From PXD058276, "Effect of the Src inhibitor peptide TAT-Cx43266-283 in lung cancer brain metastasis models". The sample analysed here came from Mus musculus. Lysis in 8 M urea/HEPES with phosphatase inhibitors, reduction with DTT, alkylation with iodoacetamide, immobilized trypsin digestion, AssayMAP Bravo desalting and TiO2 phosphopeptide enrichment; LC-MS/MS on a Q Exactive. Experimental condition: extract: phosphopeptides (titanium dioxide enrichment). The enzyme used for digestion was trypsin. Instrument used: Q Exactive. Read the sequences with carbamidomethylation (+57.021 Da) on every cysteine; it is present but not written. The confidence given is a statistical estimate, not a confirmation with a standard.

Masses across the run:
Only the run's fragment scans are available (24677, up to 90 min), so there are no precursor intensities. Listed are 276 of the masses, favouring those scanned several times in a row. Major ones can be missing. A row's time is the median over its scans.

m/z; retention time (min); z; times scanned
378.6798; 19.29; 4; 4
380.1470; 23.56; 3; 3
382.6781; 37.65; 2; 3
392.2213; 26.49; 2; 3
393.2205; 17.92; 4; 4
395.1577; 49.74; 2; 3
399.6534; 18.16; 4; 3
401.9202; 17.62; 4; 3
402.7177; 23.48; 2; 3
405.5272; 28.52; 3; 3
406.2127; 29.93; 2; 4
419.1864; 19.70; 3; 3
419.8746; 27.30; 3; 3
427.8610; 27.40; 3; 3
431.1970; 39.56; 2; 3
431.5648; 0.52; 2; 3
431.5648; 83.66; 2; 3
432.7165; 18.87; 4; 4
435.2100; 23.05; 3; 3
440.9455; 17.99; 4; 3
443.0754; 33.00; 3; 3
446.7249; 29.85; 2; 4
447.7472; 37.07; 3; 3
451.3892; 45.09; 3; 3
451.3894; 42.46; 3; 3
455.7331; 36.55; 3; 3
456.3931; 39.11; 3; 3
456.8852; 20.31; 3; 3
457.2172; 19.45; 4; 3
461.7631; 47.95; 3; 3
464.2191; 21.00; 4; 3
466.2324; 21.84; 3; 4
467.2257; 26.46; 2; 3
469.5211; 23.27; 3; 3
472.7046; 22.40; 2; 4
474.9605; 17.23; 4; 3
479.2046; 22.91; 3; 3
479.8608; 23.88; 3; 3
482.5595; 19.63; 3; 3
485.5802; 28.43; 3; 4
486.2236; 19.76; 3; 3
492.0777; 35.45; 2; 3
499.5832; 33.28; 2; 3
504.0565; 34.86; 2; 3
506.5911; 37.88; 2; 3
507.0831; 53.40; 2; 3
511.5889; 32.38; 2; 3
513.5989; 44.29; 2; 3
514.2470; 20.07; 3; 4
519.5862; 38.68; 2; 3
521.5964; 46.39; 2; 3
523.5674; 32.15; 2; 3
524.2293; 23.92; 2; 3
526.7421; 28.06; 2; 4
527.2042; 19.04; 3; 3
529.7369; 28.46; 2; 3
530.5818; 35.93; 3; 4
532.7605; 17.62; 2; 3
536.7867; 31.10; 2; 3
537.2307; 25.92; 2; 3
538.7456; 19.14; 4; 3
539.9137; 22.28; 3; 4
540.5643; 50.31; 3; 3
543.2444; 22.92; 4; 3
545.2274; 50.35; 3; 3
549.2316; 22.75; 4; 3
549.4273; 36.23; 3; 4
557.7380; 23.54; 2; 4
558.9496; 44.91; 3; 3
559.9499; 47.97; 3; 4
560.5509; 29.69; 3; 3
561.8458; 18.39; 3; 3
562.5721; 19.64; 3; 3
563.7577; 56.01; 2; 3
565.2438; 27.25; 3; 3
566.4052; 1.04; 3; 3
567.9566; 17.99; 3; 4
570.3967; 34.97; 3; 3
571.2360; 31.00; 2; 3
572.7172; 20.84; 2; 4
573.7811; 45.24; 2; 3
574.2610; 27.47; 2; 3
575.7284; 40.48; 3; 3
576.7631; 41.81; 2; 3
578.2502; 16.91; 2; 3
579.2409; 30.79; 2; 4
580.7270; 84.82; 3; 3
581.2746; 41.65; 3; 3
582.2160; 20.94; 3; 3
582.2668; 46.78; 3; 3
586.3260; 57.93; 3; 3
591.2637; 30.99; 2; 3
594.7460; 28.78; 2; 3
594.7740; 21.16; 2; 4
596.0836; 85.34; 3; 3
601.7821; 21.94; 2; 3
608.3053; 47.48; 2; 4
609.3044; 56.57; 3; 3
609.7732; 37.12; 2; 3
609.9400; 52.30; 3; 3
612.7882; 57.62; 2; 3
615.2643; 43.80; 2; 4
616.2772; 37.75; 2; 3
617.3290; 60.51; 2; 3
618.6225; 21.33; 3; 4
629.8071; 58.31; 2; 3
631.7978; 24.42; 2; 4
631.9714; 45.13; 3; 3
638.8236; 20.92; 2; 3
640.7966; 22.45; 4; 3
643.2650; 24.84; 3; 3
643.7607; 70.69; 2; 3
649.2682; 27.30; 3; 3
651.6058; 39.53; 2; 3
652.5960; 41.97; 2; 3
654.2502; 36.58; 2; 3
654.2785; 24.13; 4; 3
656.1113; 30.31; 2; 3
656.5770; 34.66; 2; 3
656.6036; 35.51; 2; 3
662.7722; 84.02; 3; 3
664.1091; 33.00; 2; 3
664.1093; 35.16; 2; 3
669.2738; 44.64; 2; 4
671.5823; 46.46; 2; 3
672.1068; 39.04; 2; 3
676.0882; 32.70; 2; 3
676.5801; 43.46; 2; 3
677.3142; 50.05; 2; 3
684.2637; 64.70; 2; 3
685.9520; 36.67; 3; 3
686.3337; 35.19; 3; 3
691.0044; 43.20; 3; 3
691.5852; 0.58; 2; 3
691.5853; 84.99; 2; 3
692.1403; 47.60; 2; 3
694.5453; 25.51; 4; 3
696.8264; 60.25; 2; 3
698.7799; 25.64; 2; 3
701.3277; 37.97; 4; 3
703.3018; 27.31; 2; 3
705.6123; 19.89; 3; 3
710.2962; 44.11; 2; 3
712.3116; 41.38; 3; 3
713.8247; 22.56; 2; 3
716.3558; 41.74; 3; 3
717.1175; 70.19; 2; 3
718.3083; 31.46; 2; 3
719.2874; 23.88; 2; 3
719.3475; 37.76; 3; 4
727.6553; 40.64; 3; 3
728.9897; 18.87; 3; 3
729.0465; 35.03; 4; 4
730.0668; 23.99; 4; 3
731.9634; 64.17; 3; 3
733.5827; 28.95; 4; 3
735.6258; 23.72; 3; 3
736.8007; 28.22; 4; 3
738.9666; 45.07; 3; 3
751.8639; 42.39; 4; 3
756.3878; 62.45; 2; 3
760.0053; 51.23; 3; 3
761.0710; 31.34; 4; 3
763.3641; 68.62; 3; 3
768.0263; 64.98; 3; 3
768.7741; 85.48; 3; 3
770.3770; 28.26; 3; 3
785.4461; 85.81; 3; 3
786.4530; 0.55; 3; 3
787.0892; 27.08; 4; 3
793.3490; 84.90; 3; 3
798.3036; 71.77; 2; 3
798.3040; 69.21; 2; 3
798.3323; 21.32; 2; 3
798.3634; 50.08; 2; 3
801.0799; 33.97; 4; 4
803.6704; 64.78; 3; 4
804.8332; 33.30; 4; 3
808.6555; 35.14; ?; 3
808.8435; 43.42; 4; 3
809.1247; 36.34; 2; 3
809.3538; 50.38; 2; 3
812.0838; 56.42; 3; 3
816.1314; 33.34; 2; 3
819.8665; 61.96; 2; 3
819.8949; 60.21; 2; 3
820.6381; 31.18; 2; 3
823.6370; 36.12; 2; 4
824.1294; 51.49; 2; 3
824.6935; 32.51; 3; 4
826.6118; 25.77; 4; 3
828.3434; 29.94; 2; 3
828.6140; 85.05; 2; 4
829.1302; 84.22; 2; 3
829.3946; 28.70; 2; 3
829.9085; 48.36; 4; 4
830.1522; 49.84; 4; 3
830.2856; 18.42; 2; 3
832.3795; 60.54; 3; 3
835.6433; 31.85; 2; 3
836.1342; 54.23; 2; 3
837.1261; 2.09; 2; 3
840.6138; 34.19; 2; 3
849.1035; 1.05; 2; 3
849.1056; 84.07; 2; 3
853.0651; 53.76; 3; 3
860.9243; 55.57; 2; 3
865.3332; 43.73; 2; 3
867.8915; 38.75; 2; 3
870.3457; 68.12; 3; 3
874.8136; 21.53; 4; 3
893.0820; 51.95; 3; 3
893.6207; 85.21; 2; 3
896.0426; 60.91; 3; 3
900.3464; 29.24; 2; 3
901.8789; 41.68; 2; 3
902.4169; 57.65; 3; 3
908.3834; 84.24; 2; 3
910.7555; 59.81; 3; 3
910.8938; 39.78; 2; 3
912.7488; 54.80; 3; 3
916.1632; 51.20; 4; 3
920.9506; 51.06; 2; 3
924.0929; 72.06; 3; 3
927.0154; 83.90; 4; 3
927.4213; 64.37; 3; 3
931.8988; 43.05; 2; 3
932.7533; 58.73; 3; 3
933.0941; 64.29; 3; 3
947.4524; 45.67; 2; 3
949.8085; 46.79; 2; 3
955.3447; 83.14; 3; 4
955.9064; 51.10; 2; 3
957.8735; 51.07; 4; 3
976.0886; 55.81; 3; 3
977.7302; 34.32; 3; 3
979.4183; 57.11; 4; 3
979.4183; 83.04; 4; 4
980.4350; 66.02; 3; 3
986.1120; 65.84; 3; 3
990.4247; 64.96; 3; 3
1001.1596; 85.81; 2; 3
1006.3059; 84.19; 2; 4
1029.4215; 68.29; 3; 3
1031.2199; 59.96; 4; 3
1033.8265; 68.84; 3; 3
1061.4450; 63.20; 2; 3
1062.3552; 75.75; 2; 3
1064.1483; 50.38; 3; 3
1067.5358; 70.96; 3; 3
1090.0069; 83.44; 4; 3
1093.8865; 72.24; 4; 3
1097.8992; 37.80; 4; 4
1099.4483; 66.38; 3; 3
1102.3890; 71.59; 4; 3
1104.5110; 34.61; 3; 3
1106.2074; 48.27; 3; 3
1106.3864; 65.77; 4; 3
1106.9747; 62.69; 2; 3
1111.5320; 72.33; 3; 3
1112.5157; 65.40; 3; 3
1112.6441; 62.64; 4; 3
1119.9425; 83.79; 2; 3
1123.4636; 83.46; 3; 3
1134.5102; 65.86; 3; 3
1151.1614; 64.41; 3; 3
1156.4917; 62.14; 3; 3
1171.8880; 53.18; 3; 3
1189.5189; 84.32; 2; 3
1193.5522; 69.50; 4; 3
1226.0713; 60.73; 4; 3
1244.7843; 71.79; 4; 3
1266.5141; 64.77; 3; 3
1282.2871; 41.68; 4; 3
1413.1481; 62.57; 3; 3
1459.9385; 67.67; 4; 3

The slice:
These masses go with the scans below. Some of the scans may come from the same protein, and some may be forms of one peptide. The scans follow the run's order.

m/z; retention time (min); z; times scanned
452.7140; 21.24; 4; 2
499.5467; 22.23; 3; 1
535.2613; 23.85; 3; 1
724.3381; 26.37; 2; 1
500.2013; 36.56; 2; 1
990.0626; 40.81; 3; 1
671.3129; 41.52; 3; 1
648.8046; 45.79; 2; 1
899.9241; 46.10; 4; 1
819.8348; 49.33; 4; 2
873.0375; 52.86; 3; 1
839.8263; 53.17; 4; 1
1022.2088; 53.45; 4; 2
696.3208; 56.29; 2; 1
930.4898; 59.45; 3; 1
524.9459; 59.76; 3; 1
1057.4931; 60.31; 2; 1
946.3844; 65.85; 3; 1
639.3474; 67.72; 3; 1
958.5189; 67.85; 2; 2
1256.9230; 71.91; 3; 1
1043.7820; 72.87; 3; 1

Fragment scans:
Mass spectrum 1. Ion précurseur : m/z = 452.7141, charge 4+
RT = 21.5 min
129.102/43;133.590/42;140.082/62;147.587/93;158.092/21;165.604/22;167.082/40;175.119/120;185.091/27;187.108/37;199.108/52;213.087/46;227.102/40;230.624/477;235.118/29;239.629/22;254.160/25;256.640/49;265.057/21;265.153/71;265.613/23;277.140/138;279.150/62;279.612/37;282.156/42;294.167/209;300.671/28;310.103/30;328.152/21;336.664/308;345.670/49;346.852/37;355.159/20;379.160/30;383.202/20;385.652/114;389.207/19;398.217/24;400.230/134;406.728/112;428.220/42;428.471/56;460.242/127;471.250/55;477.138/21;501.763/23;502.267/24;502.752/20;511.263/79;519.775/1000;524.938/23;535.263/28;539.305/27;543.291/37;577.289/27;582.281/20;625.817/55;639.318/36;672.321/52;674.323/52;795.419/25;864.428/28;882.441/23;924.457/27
Likeliest peptide: HRPS(ph)PDPEQQRPQR [0.99]
From: Transcription factor ETV6 (Etv6, P97360)
Peak identities:
b2++: 147.587
y1-NH3+: 158.092
y1+: 175.119
int PD-CO: 185.091
b3-H2O++: 187.108
int PE-CO: 199.108
int PD: 213.087
int PE: 227.102
b4-H3PO4++: 230.624
int RP: 254.160
int PS(ph): 265.057
b2-NH3+: 277.140
b5-H3PO4++: 279.150
b4++: 279.612
b2+: 294.167
b6-H3PO4++: 336.664
y8+++: 346.852
y11++++: 355.159
y3-NH3+: 383.202
b6++: 385.652
y6-NH3++: 398.217
y3+: 400.230
y6++: 406.728
precursor-H3PO4++++: 428.220
precursor-H3PO4++++ M+1: 428.471
b4-H3PO4+: 460.242
y7++: 471.250
int PS(ph)PD: 477.138
y8-NH3++: 511.263
y8++: 519.775
y4-NH3+: 539.305
y9++: 577.289
y10++: 625.817
int PEQQR: 639.318
b6-H3PO4+: 672.321
y6-NH3+: 795.419
y7-NH3+: 924.457

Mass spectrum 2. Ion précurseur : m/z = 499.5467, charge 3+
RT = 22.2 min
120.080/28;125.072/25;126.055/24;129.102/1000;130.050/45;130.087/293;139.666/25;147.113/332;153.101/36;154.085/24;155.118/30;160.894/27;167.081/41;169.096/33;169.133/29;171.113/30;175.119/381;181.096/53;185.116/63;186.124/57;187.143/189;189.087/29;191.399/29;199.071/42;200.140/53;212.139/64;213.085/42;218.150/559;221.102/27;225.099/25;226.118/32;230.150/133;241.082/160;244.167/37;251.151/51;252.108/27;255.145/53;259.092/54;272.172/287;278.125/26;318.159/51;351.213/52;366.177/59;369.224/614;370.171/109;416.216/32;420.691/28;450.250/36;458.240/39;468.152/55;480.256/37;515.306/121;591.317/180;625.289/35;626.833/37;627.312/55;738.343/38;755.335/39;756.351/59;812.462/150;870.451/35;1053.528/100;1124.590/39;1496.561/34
Likeliest peptide: KTSQS(ph)EEEEPPR [0.65] / KTS(ph)QSEEEEPPR [0.35]
From: [F-actin]-monooxygenase MICAL3 (Mical3, Q8CJ19)
Peak identities, taking the likeliest candidate:
y1+: 175.119
y3++: 185.116
b2-H2O+: 212.139
b2+: 230.150
y2-NH3+: 255.145
y2+: 272.172
y3-H2O+: 351.213
y3+: 369.224
y4-H2O+: 480.256
y5+: 627.312
y6-H2O+: 738.343
y6+: 756.351

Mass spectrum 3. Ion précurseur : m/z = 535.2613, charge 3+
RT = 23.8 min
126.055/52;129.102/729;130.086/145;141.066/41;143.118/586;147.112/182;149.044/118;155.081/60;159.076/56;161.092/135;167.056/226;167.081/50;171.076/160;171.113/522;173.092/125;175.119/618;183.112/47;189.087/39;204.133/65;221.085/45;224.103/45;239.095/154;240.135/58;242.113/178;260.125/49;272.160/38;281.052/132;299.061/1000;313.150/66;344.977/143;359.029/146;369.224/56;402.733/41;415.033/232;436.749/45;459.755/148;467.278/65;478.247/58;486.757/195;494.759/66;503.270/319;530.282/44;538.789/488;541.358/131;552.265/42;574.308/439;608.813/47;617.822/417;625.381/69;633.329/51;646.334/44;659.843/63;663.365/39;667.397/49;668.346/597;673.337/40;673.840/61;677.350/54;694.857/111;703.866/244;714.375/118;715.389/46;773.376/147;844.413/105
Likeliest peptide: VATSAASGGHGS(ph)PLRR [0.99]
From: MAP7 domain-containing protein 2 (Map7d2, A2AG50)
Peak identities:
int SA-H2O: 141.066
a2+: 143.118
int AT-H2O: 155.081
int SA: 159.076
int TS-CO: 161.092
int TS-H2O: 171.076
b2+: 171.113
int AT: 173.092
y1+: 175.119
int TS: 189.087
int ATS-H2O: 242.113
int ATS: 260.125
b3+: 272.160
y7-H3PO4++: 402.733
y9-H3PO4++: 459.755
y10-H3PO4++: 503.270
y11-H3PO4++: 538.789
y4+: 541.358
y12-H3PO4++: 574.308
y13-H3PO4++: 617.822
y6-H3PO4+: 667.397
y14-H3PO4++: 668.346
y15-H3PO4++: 703.866

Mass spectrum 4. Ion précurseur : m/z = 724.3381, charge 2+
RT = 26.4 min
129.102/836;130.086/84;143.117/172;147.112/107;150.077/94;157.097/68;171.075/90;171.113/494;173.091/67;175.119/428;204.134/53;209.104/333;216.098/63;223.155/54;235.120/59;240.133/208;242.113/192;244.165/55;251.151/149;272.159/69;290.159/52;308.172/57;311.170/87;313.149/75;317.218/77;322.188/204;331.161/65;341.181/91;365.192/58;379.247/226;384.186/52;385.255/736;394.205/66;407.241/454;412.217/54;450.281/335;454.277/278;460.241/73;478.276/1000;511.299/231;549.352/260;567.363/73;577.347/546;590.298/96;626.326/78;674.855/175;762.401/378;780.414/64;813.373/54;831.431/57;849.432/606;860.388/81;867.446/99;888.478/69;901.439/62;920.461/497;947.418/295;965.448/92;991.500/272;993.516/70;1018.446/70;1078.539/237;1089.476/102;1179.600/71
Compared with scan 3, the neutral mass is about 156.10 Da lighter. Shared peaks include scan 3's b2+, b3+ and y1+. Shifted by that mass: that scan's y4+ to 385.255 (y3+ here).
Likeliest peptide: VATSAASGGHGS(ph)PLR [0.99]
From: MAP7 domain-containing protein 2 (Map7d2, A2AG50)
Peak identities:
a2+: 143.117
b2+: 171.113
int AT: 173.091
y1+: 175.119
int ASG: 216.098
a3+: 244.165
b3+: 272.159
int ATSA: 331.161
b4-H2O+: 341.181
y3+: 385.255
b5-H2O+: 412.217
y4-H3PO4+: 454.277
y5-H3PO4+: 511.299
y13-H3PO4++: 590.298
y8-H3PO4+: 762.401
y9-H3PO4+: 849.432
y8+: 860.388
y10-H3PO4+: 920.461
y9+: 947.418
b12-H3PO4+: 965.448
y11-H3PO4+: 991.500
y10+: 1018.446
y12-H3PO4+: 1078.539
y11+: 1089.476
y13-H3PO4+: 1179.600

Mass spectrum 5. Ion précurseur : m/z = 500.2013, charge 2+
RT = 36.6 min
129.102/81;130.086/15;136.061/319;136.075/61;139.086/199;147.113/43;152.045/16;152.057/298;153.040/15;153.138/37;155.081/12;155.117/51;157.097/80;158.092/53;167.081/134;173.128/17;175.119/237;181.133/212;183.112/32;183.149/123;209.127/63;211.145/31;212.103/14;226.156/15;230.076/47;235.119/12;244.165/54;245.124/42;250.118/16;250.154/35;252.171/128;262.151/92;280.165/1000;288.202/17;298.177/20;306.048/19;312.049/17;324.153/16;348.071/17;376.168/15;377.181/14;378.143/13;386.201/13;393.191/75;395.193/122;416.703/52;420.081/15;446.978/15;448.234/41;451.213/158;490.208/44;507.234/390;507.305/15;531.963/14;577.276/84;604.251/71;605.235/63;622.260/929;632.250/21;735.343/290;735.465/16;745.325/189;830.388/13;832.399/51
Likeliest peptide: S(ph)PLDNMSR [0.99]
From: Transcription factor ETV6 (Etv6, P97360)
Peak identities:
y1-NH3+: 158.092
b2-H3PO4+: 167.081
y1+: 175.119
int PL-CO: 183.149
int PL: 211.145
int DN: 230.076
y2-NH3+: 245.124
y2+: 262.151
b3-H3PO4+: 280.165
y3-NH3+: 376.168
b3+: 378.143
y3+: 393.191
b4-H3PO4+: 395.193
y7++: 416.703
precursor-H3PO4++: 451.213
y4-NH3+: 490.208
y4+: 507.234
y5-H2O+: 604.251
y5-NH3+: 605.235
y5+: 622.260
y6+: 735.343
y7+: 832.399

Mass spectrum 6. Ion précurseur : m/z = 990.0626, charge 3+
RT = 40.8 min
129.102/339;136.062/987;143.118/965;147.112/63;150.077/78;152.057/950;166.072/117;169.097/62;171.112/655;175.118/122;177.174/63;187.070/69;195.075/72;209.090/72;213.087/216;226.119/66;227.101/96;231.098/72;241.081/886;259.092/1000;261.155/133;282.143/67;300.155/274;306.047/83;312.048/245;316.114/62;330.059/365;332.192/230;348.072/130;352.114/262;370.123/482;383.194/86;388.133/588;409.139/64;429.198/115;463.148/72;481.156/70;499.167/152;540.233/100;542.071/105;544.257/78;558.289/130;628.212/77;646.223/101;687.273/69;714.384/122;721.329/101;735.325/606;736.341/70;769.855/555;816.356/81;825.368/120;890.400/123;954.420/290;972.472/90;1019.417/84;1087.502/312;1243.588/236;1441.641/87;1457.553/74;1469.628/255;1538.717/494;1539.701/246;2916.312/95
Likeliest peptide: GLEEEEEEEEEPS(ph)EGVDEERPEAGGK [0.99]
From: GRB10-interacting GYF protein 1 (Gigyf1, Q99MR1)
Peak identities:
y1-H2O+: 129.102
a2+: 143.118
y1+: 147.112
b2+: 171.112
y3+: 261.155
b3-H2O+: 282.143
b3+: 300.155
y4+: 332.192
int EEE-H2O: 370.123
int EEE: 388.133
b4+: 429.198
b5-H2O+: 540.233
y10++: 544.257
y6+: 558.289
y7+: 714.384
y14-H3PO4++: 721.329
y15-H3PO4++: 769.855
y9+: 972.472
y10+: 1087.502
y12+: 1243.588
y14-H3PO4+: 1441.641
y15-H3PO4+: 1538.717

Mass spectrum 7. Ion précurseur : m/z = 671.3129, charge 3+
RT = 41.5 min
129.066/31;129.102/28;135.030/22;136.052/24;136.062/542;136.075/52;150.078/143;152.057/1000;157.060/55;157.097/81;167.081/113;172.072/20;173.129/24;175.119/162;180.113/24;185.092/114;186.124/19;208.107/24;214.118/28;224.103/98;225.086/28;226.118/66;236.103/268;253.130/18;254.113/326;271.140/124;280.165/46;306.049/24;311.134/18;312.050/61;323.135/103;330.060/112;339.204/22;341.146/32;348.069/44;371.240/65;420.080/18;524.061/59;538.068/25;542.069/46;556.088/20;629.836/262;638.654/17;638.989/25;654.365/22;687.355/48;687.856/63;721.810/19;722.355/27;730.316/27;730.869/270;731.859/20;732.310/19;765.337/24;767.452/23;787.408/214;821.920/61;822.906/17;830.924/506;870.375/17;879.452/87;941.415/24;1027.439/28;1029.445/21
Likeliest peptide: SS(ph)PSLSDSYSHLSGRPVR [0.70] / S(ph)SPSLSDSYSHLSGRPVR [0.20]
From: GRB10-interacting GYF protein 1 (Gigyf1, Q99MR1)
Peak identities, taking the likeliest candidate:
immonium Y: 136.075
b2-H3PO4+: 157.060
y1+: 175.119
y3++: 186.124
b3-H3PO4+: 254.113
b4-H3PO4+: 341.146
y3+: 371.240
y11++: 629.836
precursor-H3PO4+++: 638.654
precursor-H3PO4+++ M+1: 638.989
y6-NH3+: 654.365
y12++: 687.355
y12++ M+1: 687.856
y13-NH3++: 722.355
y13++: 730.869
y7-NH3+: 767.452
y14++: 787.408
y15-H2O++: 821.920
y15++: 830.924
y16++: 879.452

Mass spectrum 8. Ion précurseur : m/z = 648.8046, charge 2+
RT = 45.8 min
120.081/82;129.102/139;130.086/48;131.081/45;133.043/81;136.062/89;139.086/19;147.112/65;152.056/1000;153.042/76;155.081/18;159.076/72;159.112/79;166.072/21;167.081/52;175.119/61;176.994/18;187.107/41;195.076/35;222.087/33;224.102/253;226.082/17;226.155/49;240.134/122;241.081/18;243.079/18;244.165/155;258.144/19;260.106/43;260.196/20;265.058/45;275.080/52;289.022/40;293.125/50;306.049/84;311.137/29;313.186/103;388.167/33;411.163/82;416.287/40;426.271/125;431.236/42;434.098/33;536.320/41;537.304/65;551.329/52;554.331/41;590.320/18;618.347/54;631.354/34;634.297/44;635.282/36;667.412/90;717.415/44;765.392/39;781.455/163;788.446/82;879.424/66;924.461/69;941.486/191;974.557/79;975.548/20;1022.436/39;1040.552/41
Likeliest peptide: ASVCNLQIS(ph)PK [0.99]
From: Phosphatidylinositol 4-phosphate 3-kinase C2 domain-containing subunit alpha (Pik3c2a, Q61194)
Peak identities:
y1-H2O+: 129.102
y1-NH3+: 130.086
a2+: 131.081
immonium C(cam): 133.043
y1+: 147.112
b2+: 159.076
y2-H2O+: 226.155
b3-H2O+: 240.134
y2+: 244.165
b3+: 258.144
y3-H3PO4+: 313.186
int CNL: 388.167
y3+: 411.163
y4-H3PO4+: 426.271
y5-H3PO4+: 554.331
y5-H2O+: 634.297
y5-NH3+: 635.282
y6-H3PO4+: 667.412
y6+: 765.392
y7-H3PO4+: 781.455
y7+: 879.424
y8-H3PO4+: 941.486
y8-NH3+: 1022.436
y9-H3PO4+: 1040.552

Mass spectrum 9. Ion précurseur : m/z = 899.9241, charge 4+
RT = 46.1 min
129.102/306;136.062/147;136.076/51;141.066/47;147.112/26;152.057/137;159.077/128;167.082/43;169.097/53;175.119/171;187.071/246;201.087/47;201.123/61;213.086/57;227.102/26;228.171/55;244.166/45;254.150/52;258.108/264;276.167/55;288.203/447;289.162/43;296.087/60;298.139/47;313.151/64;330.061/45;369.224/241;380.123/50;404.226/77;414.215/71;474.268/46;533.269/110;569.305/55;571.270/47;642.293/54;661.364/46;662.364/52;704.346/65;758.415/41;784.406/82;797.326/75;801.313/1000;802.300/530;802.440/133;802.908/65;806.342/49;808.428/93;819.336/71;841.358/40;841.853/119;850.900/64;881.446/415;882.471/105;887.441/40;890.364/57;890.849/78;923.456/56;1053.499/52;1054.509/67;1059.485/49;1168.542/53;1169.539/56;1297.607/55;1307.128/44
Likeliest peptide: GEAMATVVKPEESPAEVTS(ph)PVGPEKDPGSAAEPPR [0.40] / GEAMATVVKPEES(ph)PAEVTSPVGPEKDPGSAAEPPR [0.35] / GEAMATVVKPEESPAEVT(ph)SPVGPEKDPGSAAEPPR [0.05] / GEAMAT(ph)VVKPEESPAEVTSPVGPEKDPGSAAEPPR [0.05]
From: SR-related and CTD-associated factor 4 (Scaf4, Q7TSH6)
Peak identities, taking the likeliest candidate:
a2+: 159.077
y1+: 175.119
b2+: 187.071
int PVG: 254.150
b3+: 258.108
int PAE: 298.139
int PGSA: 313.151
y3+: 369.224
y5+: 569.305
b7-H2O+: 642.293
y14++: 704.346
y9+: 881.446
y18-H3PO4++: 887.441
y23-NH3++: 1169.539

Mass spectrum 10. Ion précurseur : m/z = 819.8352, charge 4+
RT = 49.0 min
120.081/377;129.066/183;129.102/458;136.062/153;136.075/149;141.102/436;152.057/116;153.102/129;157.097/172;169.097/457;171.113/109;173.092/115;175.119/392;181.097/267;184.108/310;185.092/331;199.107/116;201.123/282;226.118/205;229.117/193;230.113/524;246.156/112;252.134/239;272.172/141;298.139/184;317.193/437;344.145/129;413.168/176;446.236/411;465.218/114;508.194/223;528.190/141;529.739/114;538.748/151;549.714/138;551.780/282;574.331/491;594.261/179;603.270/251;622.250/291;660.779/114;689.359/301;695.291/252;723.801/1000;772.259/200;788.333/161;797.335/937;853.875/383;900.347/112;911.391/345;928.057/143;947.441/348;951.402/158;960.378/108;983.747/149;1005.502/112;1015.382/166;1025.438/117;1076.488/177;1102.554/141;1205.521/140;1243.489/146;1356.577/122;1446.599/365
Likeliest peptide: GATPAEDDEDKDIDLFGS(ph)DEEEEDKEAAR [0.99]
From: Elongation factor 1-delta (Eef1d, P57776)
Peak identities:
immonium F: 120.081
b2+: 129.066
int PA-CO: 141.102
int PA: 169.097
int TP-CO: 171.113
int AT: 173.092
y1+: 175.119
int TP-H2O: 181.097
int TP: 199.107
int DI-CO: 201.123
int DI: 229.117
b3+: 230.113
y2+: 246.156
int PAE: 298.139
y3+: 317.193
int DID: 344.145
int PAED: 413.168
y4+: 446.236
y8-H2O++: 465.218
int PAEDD: 528.190
y9-H2O++: 529.739
y9++: 538.748
y5+: 574.331
y10-H2O++: 594.261
y10++: 603.270
y11++: 660.779
y6+: 689.359
y12-H3PO4++: 695.291
y13-H3PO4++: 723.801
y14-H3PO4++: 797.335
y15-H3PO4++: 853.875
y16-H3PO4++: 911.391
y8+: 947.441
y16++: 960.378
y18-H3PO4++: 1025.438
y9+: 1076.488
y10+: 1205.521
y13-H3PO4+: 1446.599

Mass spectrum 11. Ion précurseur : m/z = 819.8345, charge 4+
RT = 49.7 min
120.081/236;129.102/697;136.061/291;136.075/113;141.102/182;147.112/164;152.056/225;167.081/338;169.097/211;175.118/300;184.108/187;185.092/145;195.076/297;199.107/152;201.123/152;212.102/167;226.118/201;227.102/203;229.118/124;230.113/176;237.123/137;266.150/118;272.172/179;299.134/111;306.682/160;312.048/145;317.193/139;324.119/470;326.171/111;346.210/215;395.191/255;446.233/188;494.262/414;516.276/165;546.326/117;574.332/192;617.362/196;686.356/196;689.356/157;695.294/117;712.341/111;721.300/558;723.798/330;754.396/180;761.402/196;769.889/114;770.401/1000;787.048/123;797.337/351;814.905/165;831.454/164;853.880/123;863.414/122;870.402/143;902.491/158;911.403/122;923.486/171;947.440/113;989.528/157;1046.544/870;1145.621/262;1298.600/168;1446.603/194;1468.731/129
Same precursor as scan 10. The peaks in common include that scan's b3+, y1+, y3+, y4+, y5+, y6+ and y8+.
Likeliest peptide: GATPAEDDEDKDIDLFGS(ph)DEEEEDKEAAR [0.90]
From: Elongation factor 1-delta (Eef1d, P57776)
Peak identities:
immonium F: 120.081
y1+: 175.118
b3-H2O+: 212.102
b3+: 230.113
y3+: 317.193
y4+: 446.233
y5+: 574.332
y6+: 689.356
y12-H3PO4++: 695.294
y13-H3PO4++: 723.798
y14-H3PO4++: 797.337
y15-H3PO4++: 853.880
y8+: 947.440
y13-H3PO4+: 1446.603

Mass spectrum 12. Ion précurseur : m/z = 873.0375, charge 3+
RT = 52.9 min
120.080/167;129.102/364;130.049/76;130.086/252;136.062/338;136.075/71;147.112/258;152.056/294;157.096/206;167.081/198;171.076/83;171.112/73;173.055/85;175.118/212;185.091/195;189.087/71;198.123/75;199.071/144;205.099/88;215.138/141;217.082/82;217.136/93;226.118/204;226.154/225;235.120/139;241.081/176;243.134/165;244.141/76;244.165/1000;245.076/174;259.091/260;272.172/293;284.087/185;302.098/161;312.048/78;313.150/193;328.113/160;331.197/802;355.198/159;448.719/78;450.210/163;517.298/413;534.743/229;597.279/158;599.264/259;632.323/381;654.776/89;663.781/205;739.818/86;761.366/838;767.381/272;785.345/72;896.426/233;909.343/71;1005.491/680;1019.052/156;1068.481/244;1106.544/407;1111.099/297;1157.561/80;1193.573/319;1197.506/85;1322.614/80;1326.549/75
Likeliest peptide: S(ph)KDHFGLEGDEESTMLEDSVSPK [0.99]
From: Talin-1 (Tln1, P26039)
Peak identities:
immonium F: 120.080
y1-H2O+: 129.102
y1-NH3+: 130.086
y1+: 147.112
y3-H2O++: 157.096
int SP-H2O: 167.081
int ST-H2O: 171.076
int GL: 171.112
int GD: 173.055
int SP: 185.091
int ST: 189.087
b2-H3PO4+: 198.123
int ES-H2O: 199.071
int LE-CO: 215.138
int ES: 217.082
y2-H2O+: 226.154
int EE-H2O: 241.081
int LE: 243.134
y2+: 244.165
int DE: 245.076
int EE: 259.091
int EGD-H2O: 284.087
int EGD: 302.098
b3-H3PO4+: 313.150
y3+: 331.197
b8-H3PO4++: 448.719
b4-H3PO4+: 450.210
y5+: 517.298
b10-H3PO4++: 534.743
b11-H3PO4++: 599.264
y6+: 632.323
b12-H3PO4++: 663.781
y7+: 761.366
b7-H3PO4+: 767.381
b8-H3PO4+: 896.426
y9+: 1005.491
b10-H3PO4+: 1068.481
y10+: 1106.544
y11+: 1193.573
b11-H3PO4+: 1197.506
y12+: 1322.614
b12-H3PO4+: 1326.549

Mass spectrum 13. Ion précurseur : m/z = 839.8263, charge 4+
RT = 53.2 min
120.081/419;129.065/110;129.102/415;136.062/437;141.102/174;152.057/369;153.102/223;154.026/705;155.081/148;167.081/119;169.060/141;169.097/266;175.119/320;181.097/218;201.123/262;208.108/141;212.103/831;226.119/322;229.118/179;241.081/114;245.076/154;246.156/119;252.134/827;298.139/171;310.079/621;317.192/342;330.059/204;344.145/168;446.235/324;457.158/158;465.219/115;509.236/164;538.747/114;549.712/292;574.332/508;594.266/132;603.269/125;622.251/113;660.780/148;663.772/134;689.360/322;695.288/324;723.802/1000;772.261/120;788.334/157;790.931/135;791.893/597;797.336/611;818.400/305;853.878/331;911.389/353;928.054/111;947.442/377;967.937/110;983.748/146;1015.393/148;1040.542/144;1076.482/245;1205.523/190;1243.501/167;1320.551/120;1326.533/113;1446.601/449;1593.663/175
Relative to scan 10, this peptide measures about 79.96 Da heavier. The peaks in common include scan 10's y5+, y6+, y8+, y9+, y9++, y10+, y10++ and y11++. Shifted by that mass: scan 10's b3+ to 310.079.
Likeliest peptide: GAT(ph)PAEDDEDKDIDLFGS(ph)DEEEEDKEAAR [0.99]
From: Elongation factor 1-delta (Eef1d, P57776)
Peak identities:
immonium F: 120.081
b2+: 129.065
int PA-CO: 141.102
int PA: 169.097
y1+: 175.119
int DI-CO: 201.123
b3-H3PO4+: 212.103
int DI: 229.118
int ED: 245.076
y2+: 246.156
int PAE: 298.139
b3+: 310.079
y3+: 317.192
int DID: 344.145
y4+: 446.235
y8-H2O++: 465.219
b6-H3PO4+: 509.236
y9++: 538.747
y5+: 574.332
y10-H2O++: 594.266
y10++: 603.269
y11++: 660.780
y6+: 689.360
y12-H3PO4++: 695.288
y13-H3PO4++: 723.802
y14-H3PO4++: 797.336
y7+: 818.400
y15-H3PO4++: 853.878
y16-H3PO4++: 911.389
y8+: 947.442
y17-H3PO4++: 967.937
y9+: 1076.482
y10+: 1205.523
y11+: 1320.551
y13-H3PO4+: 1446.601
y14-H3PO4+: 1593.663

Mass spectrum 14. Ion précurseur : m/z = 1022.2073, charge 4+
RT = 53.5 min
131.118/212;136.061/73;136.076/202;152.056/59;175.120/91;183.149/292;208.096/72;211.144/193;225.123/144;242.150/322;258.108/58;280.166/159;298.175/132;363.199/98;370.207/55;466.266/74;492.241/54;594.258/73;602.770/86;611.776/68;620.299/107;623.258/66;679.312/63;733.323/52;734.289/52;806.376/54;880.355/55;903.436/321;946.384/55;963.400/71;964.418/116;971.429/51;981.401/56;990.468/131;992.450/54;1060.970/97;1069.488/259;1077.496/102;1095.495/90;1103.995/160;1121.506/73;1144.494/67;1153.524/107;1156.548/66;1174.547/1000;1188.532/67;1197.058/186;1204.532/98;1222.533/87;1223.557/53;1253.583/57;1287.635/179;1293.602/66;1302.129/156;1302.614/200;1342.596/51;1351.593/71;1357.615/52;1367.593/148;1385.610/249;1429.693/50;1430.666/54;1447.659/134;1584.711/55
Likeliest peptide: LQQENNHQETYPLSVS(ph)PVENNHCLPSSPWQESTR [0.98]
From: Transcription factor ETV6 (Etv6, P97360)
Peak identities:
immonium Y: 136.076
y1+: 175.120
int PL-CO: 183.149
int PL: 211.144
b2-NH3+: 225.123
b2+: 242.150
int QE: 258.108
int PLS-H2O: 280.166
int PLS: 298.175
y3+: 363.199
b3+: 370.207
y4+: 492.241
b10-H2O++: 602.770
b10++: 611.776
y5+: 620.299
b12-NH3++: 733.323
y6+: 806.376
y7+: 903.436
y16++: 971.429
y8+: 990.468
b8+: 992.450
y18-NH3++: 1060.970
y18++: 1069.488
y9+: 1077.496
y19-H3PO4++: 1103.995
b9+: 1121.506
y20-H3PO4++: 1153.524
y10-H2O+: 1156.548
y10+: 1174.547
y21-H3PO4++: 1197.058
b10-H2O+: 1204.532
b10+: 1222.533
y22-H3PO4++: 1253.583
y11+: 1287.635
y23-H3PO4++: 1302.129
y23-NH3++: 1342.596
a11+: 1357.615
b11-H2O+: 1367.593
b11+: 1385.610
y12+: 1447.659
y13+: 1584.711

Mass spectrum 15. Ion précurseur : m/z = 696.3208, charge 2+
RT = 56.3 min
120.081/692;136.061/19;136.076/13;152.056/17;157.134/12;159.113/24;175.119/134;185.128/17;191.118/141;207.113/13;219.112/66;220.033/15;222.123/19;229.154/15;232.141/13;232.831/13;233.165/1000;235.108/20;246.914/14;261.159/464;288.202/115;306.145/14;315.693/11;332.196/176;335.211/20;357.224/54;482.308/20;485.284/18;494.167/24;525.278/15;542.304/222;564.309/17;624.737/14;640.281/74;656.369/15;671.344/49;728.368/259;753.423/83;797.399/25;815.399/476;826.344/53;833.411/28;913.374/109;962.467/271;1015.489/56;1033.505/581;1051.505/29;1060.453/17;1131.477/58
Likeliest peptide: FIAFSGEGQS(ph)LR [0.99]
From: Ubiquitin recognition factor in ER-associated degradation protein 1 (Ufd1, P70362)
Peak identities:
immonium F: 120.081
int IA-CO: 157.134
y1+: 175.119
int IA: 185.128
int AF-CO: 191.118
int FS-CO: 207.113
int AF: 219.112
a2+: 233.165
int FS: 235.108
b2+: 261.159
y2+: 288.202
int AFS: 306.145
b3+: 332.196
y3-H3PO4+: 357.224
y4-H3PO4+: 485.284
y5-H3PO4+: 542.304
y5+: 640.281
y6-H3PO4+: 671.344
y7-H3PO4+: 728.368
y8-H3PO4+: 815.399
y7+: 826.344
y8+: 913.374
y9-H3PO4+: 962.467
y10-H3PO4+: 1033.505
y9+: 1060.453
y10+: 1131.477

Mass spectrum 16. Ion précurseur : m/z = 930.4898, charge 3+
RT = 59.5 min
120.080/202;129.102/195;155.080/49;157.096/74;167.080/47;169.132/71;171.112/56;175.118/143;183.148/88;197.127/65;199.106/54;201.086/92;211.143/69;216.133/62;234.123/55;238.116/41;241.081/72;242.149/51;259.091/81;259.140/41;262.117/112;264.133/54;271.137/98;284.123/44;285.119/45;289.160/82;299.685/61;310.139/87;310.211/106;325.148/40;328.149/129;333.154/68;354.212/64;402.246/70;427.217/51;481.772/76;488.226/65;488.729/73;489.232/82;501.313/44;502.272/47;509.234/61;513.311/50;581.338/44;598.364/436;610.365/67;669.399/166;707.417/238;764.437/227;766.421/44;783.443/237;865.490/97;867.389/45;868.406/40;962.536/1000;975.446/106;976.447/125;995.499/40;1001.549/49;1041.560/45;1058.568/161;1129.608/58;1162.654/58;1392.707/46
Likeliest peptide: unidentified

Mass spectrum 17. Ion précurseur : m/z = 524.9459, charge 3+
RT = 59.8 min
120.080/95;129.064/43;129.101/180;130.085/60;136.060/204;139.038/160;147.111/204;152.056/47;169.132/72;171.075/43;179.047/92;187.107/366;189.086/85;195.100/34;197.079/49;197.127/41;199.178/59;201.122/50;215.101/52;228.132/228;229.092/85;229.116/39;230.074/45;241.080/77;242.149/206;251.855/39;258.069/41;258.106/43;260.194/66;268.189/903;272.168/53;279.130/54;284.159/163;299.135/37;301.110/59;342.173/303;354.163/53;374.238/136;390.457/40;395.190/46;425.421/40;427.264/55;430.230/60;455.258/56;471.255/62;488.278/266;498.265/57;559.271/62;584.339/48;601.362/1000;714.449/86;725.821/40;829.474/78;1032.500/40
Likeliest peptide: STLQEANDILNNLK [0.99]
From: Laminin subunit gamma-1 (Lamc1, P02468)
Peak identities:
y1-H2O+: 129.101
y1-NH3+: 130.085
y1+: 147.111
b2-H2O+: 171.075
b2+: 189.086
y2+: 260.194
b3-H2O+: 284.159
int AND: 301.110
int LNN: 342.173
y3+: 374.238
b4+: 430.230
int ILNN: 455.258
y4-NH3+: 471.255
y4+: 488.278
b5+: 559.271
y5-NH3+: 584.339
y5+: 601.362
y6+: 714.449
y7+: 829.474

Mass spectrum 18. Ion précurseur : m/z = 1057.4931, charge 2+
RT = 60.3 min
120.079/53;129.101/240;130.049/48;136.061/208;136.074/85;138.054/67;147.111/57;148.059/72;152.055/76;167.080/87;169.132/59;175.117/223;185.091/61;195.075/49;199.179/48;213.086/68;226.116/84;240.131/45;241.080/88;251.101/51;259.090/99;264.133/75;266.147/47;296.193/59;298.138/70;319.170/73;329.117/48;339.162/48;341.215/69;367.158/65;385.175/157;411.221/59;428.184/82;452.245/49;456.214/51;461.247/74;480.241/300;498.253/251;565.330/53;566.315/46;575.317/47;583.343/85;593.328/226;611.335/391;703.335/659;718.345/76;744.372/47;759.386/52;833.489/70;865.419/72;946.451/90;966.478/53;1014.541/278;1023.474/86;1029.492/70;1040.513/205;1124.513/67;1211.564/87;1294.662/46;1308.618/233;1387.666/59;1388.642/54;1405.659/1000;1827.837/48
Likeliest peptide: LLS(ph)DSLPPSTGTFQEAQSR [0.60] / LLSDS(ph)LPPSTGTFQEAQSR [0.40]
From: Talin-1 (Tln1, P26039)
Peak identities, taking the likeliest candidate:
immonium F: 120.079
int PS-H2O: 167.080
y1+: 175.117
int PS: 185.091
a2+: 199.179
b3-H3PO4+: 296.193
b4-H3PO4+: 411.221
y4+: 461.247
b5-H3PO4+: 498.253
b6-H3PO4+: 611.335
y13++: 703.335
y6+: 718.345
y7+: 865.419
y8+: 966.478
y9+: 1023.474
y10+: 1124.513
y11+: 1211.564
y12+: 1308.618
y13-H2O+: 1387.666
y13-NH3+: 1388.642
y13+: 1405.659

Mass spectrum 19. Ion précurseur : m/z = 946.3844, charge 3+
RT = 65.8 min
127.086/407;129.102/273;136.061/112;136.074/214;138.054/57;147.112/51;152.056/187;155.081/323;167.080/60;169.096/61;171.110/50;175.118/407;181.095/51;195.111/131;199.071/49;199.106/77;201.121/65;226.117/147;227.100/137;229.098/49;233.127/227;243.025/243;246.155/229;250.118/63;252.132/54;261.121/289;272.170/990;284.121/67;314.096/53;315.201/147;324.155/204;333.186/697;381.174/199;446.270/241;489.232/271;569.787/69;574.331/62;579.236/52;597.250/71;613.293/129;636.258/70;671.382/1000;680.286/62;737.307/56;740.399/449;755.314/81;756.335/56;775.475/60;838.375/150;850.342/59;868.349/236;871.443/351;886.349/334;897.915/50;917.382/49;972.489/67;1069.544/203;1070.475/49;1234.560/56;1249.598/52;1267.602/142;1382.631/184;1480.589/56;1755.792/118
Likeliest peptide: GPPEGSETMPYIDES(ph)PTMS(ph)PQLSAR [0.98]
From: Active breakpoint cluster region-related protein (Abr, Q5SSL4)
Peak identities:
a2+: 127.086
immonium Y: 136.074
b2+: 155.081
int PT-CO: 171.110
y1+: 175.118
int PT-H2O: 181.095
int PP: 195.111
int PT: 199.106
int LS: 201.121
int PQ: 226.117
int PE: 227.100
int MP: 229.098
int PY-CO: 233.127
y2+: 246.155
b3+: 252.132
int PY: 261.121
int PEG: 284.121
int PPE: 324.155
y3+: 333.186
b4+: 381.174
y4+: 446.270
int PYID: 489.232
y5+: 574.331
int PPEGSE: 597.250
b7-H2O+: 636.258
y6+: 671.382
b8-H2O+: 737.307
y7-H3PO4+: 740.399
b8+: 755.314
y7+: 838.375
b9-H2O+: 868.349
y8-H3PO4+: 871.443
b9+: 886.349
y9-H3PO4+: 972.489
y10-H3PO4+: 1069.544
y9+: 1070.475
y13-H3PO4+: 1480.589

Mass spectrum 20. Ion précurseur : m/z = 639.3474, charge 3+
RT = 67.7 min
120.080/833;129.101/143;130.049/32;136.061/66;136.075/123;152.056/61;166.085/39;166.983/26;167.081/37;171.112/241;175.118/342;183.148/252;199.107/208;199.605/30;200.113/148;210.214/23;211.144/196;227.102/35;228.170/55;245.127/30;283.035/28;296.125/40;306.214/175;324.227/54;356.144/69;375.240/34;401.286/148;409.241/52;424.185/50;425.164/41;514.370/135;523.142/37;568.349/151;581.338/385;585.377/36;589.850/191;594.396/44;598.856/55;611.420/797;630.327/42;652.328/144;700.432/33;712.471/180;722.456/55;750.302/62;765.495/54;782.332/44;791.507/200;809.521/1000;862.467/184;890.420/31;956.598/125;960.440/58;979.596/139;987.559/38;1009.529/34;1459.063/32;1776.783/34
Likeliest peptide: VKS(ph)PEEPLFPTPLLLR [0.99]
From: [F-actin]-monooxygenase MICAL3 (Mical3, Q8CJ19)
Peak identities:
immonium F: 120.080
int PT-CO: 171.112
y1+: 175.118
int PT: 199.107
b2-NH3+: 211.144
int PE: 227.102
b2+: 228.170
int FP: 245.127
y5++: 306.214
int PLL: 324.227
int PEE: 356.144
y3+: 401.286
int PTPL: 409.241
b7++: 424.185
y4+: 514.370
int S(ph)PEE: 523.142
y5-NH3+: 594.396
y5+: 611.420
b6-H3PO4+: 652.328
y6+: 712.471
b6+: 750.302
y7-H2O+: 791.507
y7+: 809.521
b8-H3PO4+: 862.467
y8+: 956.598
b8+: 960.440
b9-H3PO4+: 1009.529

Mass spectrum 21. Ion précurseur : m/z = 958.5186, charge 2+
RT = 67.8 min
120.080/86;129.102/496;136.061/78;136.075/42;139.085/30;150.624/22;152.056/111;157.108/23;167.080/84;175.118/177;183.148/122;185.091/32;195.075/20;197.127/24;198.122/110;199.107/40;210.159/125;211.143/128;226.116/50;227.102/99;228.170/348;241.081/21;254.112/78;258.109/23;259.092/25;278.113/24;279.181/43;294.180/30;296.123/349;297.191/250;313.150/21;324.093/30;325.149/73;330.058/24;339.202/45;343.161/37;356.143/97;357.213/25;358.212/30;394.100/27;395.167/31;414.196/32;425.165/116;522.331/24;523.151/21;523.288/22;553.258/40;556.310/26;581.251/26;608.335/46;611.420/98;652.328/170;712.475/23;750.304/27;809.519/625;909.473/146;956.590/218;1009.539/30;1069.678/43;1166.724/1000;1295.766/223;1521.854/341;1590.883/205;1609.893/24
The same neutral mass as scan 20, at another charge and at about the same time. Shared peaks include scan 20's b2+, b6+, y1+, y5+, y6+, y7+ and y8+.
Likeliest peptide: VKS(ph)PEEPLFPTPLLLR [0.99]
From: [F-actin]-monooxygenase MICAL3 (Mical3, Q8CJ19)
Peak identities:
immonium F: 120.080
y1-H2O+: 157.108
y1+: 175.118
int PT: 199.107
b2-H2O+: 210.159
b2-NH3+: 211.143
int PE: 227.102
b2+: 228.170
int EE-H2O: 241.081
int EE: 259.092
b3-H3PO4+: 297.191
int PEE: 356.143
int PLF: 358.212
int S(ph)PE: 394.100
b3+: 395.167
b5-H3PO4+: 523.288
int PLFPT: 556.310
y5+: 611.420
b6-H3PO4+: 652.328
y6+: 712.475
b6+: 750.304
y7+: 809.519
y8+: 956.590
b9-H3PO4+: 1009.539
y9+: 1069.678
y10+: 1166.724
y11+: 1295.766
y13+: 1521.854
y14-H3PO4+: 1590.883

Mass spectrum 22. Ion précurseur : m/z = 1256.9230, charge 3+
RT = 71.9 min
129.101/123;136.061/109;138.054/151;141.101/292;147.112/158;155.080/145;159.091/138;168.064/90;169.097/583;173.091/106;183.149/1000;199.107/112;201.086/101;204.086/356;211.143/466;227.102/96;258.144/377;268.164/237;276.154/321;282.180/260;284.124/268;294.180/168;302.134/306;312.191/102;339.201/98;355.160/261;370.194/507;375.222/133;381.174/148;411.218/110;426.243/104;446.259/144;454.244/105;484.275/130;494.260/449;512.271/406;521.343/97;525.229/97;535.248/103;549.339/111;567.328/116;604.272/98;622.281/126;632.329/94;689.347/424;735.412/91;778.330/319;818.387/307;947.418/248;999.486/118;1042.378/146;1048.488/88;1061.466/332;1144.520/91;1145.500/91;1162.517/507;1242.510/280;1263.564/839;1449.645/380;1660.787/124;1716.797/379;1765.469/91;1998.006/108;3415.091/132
Likeliest peptide: EATPLPPPENSSS(ph)PSSLPALGPLWTTNEEGGEAVEK [0.45] / EATPLPPPENSS(ph)SPSSLPALGPLWTTNEEGGEAVEK [0.15] / EATPLPPPENS(ph)SSPSSLPALGPLWTTNEEGGEAVEK [0.15] / EATPLPPPENSSSPS(ph)SLPALGPLWTTNEEGGEAVEK [0.10]
From: GRB10-interacting GYF protein 1 (Gigyf1, Q99MR1), if the peptide is right
Peak identities, taking the likeliest candidate:
y1-H2O+: 129.101
int PA-CO: 141.101
y1+: 147.112
int GP: 155.080
immonium W: 159.091
int PA: 169.097
a2+: 173.091
int PL-CO: 183.149
int TP: 199.107
b2+: 201.086
int PL: 211.143
int PE: 227.102
y2-H2O+: 258.144
int LGP: 268.164
y2+: 276.154
int LPA: 282.180
b3-H2O+: 284.124
int TPL-H2O: 294.180
b3+: 302.134
int TPL: 312.191
int PALG: 339.201
y3+: 375.222
b4-H2O+: 381.174
y4+: 446.259
int GPLW: 454.244
a5+: 484.275
b5-H2O+: 494.260
b5+: 512.271
int PPENS: 525.229
int PPPEN: 535.248
int PALGPL: 549.339
int PPPENS: 622.281
y6+: 632.329
y7+: 689.347
y8+: 818.387
y9+: 947.418
y19++: 999.486
y10+: 1061.466
y11-H2O+: 1144.520
y11-NH3+: 1145.500
y11+: 1162.517
y12+: 1263.564
y13+: 1449.645
y16+: 1716.797
y19+: 1998.006

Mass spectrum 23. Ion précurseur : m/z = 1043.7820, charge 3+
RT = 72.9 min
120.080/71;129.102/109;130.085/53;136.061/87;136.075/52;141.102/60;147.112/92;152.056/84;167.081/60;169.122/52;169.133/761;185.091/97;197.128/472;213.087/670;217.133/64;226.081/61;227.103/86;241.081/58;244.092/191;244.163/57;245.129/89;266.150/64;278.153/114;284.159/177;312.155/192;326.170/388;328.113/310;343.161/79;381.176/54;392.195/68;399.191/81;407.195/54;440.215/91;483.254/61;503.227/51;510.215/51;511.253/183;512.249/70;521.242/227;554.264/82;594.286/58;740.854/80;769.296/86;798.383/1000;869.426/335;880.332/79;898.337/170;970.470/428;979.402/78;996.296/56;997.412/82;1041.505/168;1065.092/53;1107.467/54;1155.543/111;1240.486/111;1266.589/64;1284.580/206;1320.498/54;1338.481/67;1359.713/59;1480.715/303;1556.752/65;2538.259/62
Likeliest peptide: SPVDES(ph)GDEVQDPDVPVENATAPFFEMK [0.90] / S(ph)PVDESGDEVQDPDVPVENATAPFFEMK [0.05]
From: Palladin (Palld, Q9ET54)
Peak identities, taking the likeliest candidate:
immonium F: 120.080
y1-H2O+: 129.102
y1-NH3+: 130.085
y1+: 147.112
b2-H2O+: 167.081
int PV-CO: 169.133
b2+: 185.091
int PV: 197.128
int DP: 213.087
int PF-CO: 217.133
int QD: 244.092
int PF: 245.129
b3-H2O+: 266.150
y2+: 278.153
b3+: 284.159
int PVD: 312.155
int PVE: 326.170
int DPD: 328.113
int VQD: 343.161
b4-H2O+: 381.176
int PFF: 392.195
b4+: 399.191
y3+: 407.195
int VQDP: 440.215
b5-H2O+: 510.215
int PVENA: 511.253
y9-H2O++: 512.249
int PFFE: 521.242
y4+: 554.264
y13++: 740.854
b8-H3PO4+: 769.296
y6+: 798.383
y7+: 869.426
b9-H3PO4+: 898.337
y8+: 970.470
b10-H3PO4+: 997.412
y9+: 1041.505
y10+: 1155.543
b12-H3PO4+: 1240.486
y11-H2O+: 1266.589
y11+: 1284.580
b12+: 1338.481
y13+: 1480.715

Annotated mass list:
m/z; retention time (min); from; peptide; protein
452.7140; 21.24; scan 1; HRPS(ph)PDPEQQRPQR; Etv6
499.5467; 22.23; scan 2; KTSQS(ph)EEEEPPR (site uncertain); Mical3
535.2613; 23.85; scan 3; VATSAASGGHGS(ph)PLRR; Map7d2
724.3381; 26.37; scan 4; VATSAASGGHGS(ph)PLR; Map7d2
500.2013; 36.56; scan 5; S(ph)PLDNMSR; Etv6
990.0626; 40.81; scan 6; GLEEEEEEEEEPS(ph)EGVDEERPEAGGK; Gigyf1
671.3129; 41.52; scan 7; SS(ph)PSLSDSYSHLSGRPVR (site uncertain); Gigyf1
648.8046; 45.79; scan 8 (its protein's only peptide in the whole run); ASVCNLQIS(ph)PK; Pik3c2a (rests on one peptide)
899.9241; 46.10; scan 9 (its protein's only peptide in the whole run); GEAMATVVKPEESPAEVTS(ph)PVGPEKDPGSAAEPPR (site uncertain); Scaf4 (rests on one peptide)
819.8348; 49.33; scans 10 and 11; GATPAEDDEDKDIDLFGS(ph)DEEEEDKEAAR; Eef1d
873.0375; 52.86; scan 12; S(ph)KDHFGLEGDEESTMLEDSVSPK; Tln1
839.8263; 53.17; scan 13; GAT(ph)PAEDDEDKDIDLFGS(ph)DEEEEDKEAAR; Eef1d
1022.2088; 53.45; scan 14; LQQENNHQETYPLSVS(ph)PVENNHCLPSSPWQESTR; Etv6
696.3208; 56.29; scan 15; FIAFSGEGQS(ph)LR; Ufd1
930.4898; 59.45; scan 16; not assigned; -
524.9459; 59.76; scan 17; STLQEANDILNNLK; Lamc1
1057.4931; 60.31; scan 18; LLS(ph)DSLPPSTGTFQEAQSR (site uncertain); Tln1
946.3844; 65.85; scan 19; GPPEGSETMPYIDES(ph)PTMS(ph)PQLSAR; Abr
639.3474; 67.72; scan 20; VKS(ph)PEEPLFPTPLLLR; Mical3
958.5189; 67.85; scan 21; VKS(ph)PEEPLFPTPLLLR; Mical3
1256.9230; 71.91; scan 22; EATPLPPPENSSS(ph)PSSLPALGPLWTTNEEGGEAVEK (only a guess); Gigyf1, if the peptide is right
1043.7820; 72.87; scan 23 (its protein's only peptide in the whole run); SPVDES(ph)GDEVQDPDVPVENATAPFFEMK (site uncertain); Palld (rests on one peptide)

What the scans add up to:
- Scans 1, 5 and 14: 3 peptides of Transcription factor ETV6 (Etv6, P97360). These scans cover residues 191-212 and 225-258 of its 485 residues.
- Scans 2, 20 and 21: 2 peptides of [F-actin]-monooxygenase MICAL3 (Mical3, Q8CJ19). These scans cover residues 683-694 and 1185-1200 of its 1993 residues.
- Scans 3 and 4: 2 peptides of MAP7 domain-containing protein 2 (Map7d2, A2AG50). These scans cover residues 304-319 of its 781 residues.
- Scans 6 and 7: 2 peptides of GRB10-interacting GYF protein 1 (Gigyf1, Q99MR1). These scans cover residues 331-356 and 863-880 of its 1044 residues. Scan 22 may belong here too.
- Scans 12 and 18: 2 peptides of Talin-1 (Tln1, P26039). These scans cover residues 405-427 and 1223-1241 of its 2541 residues.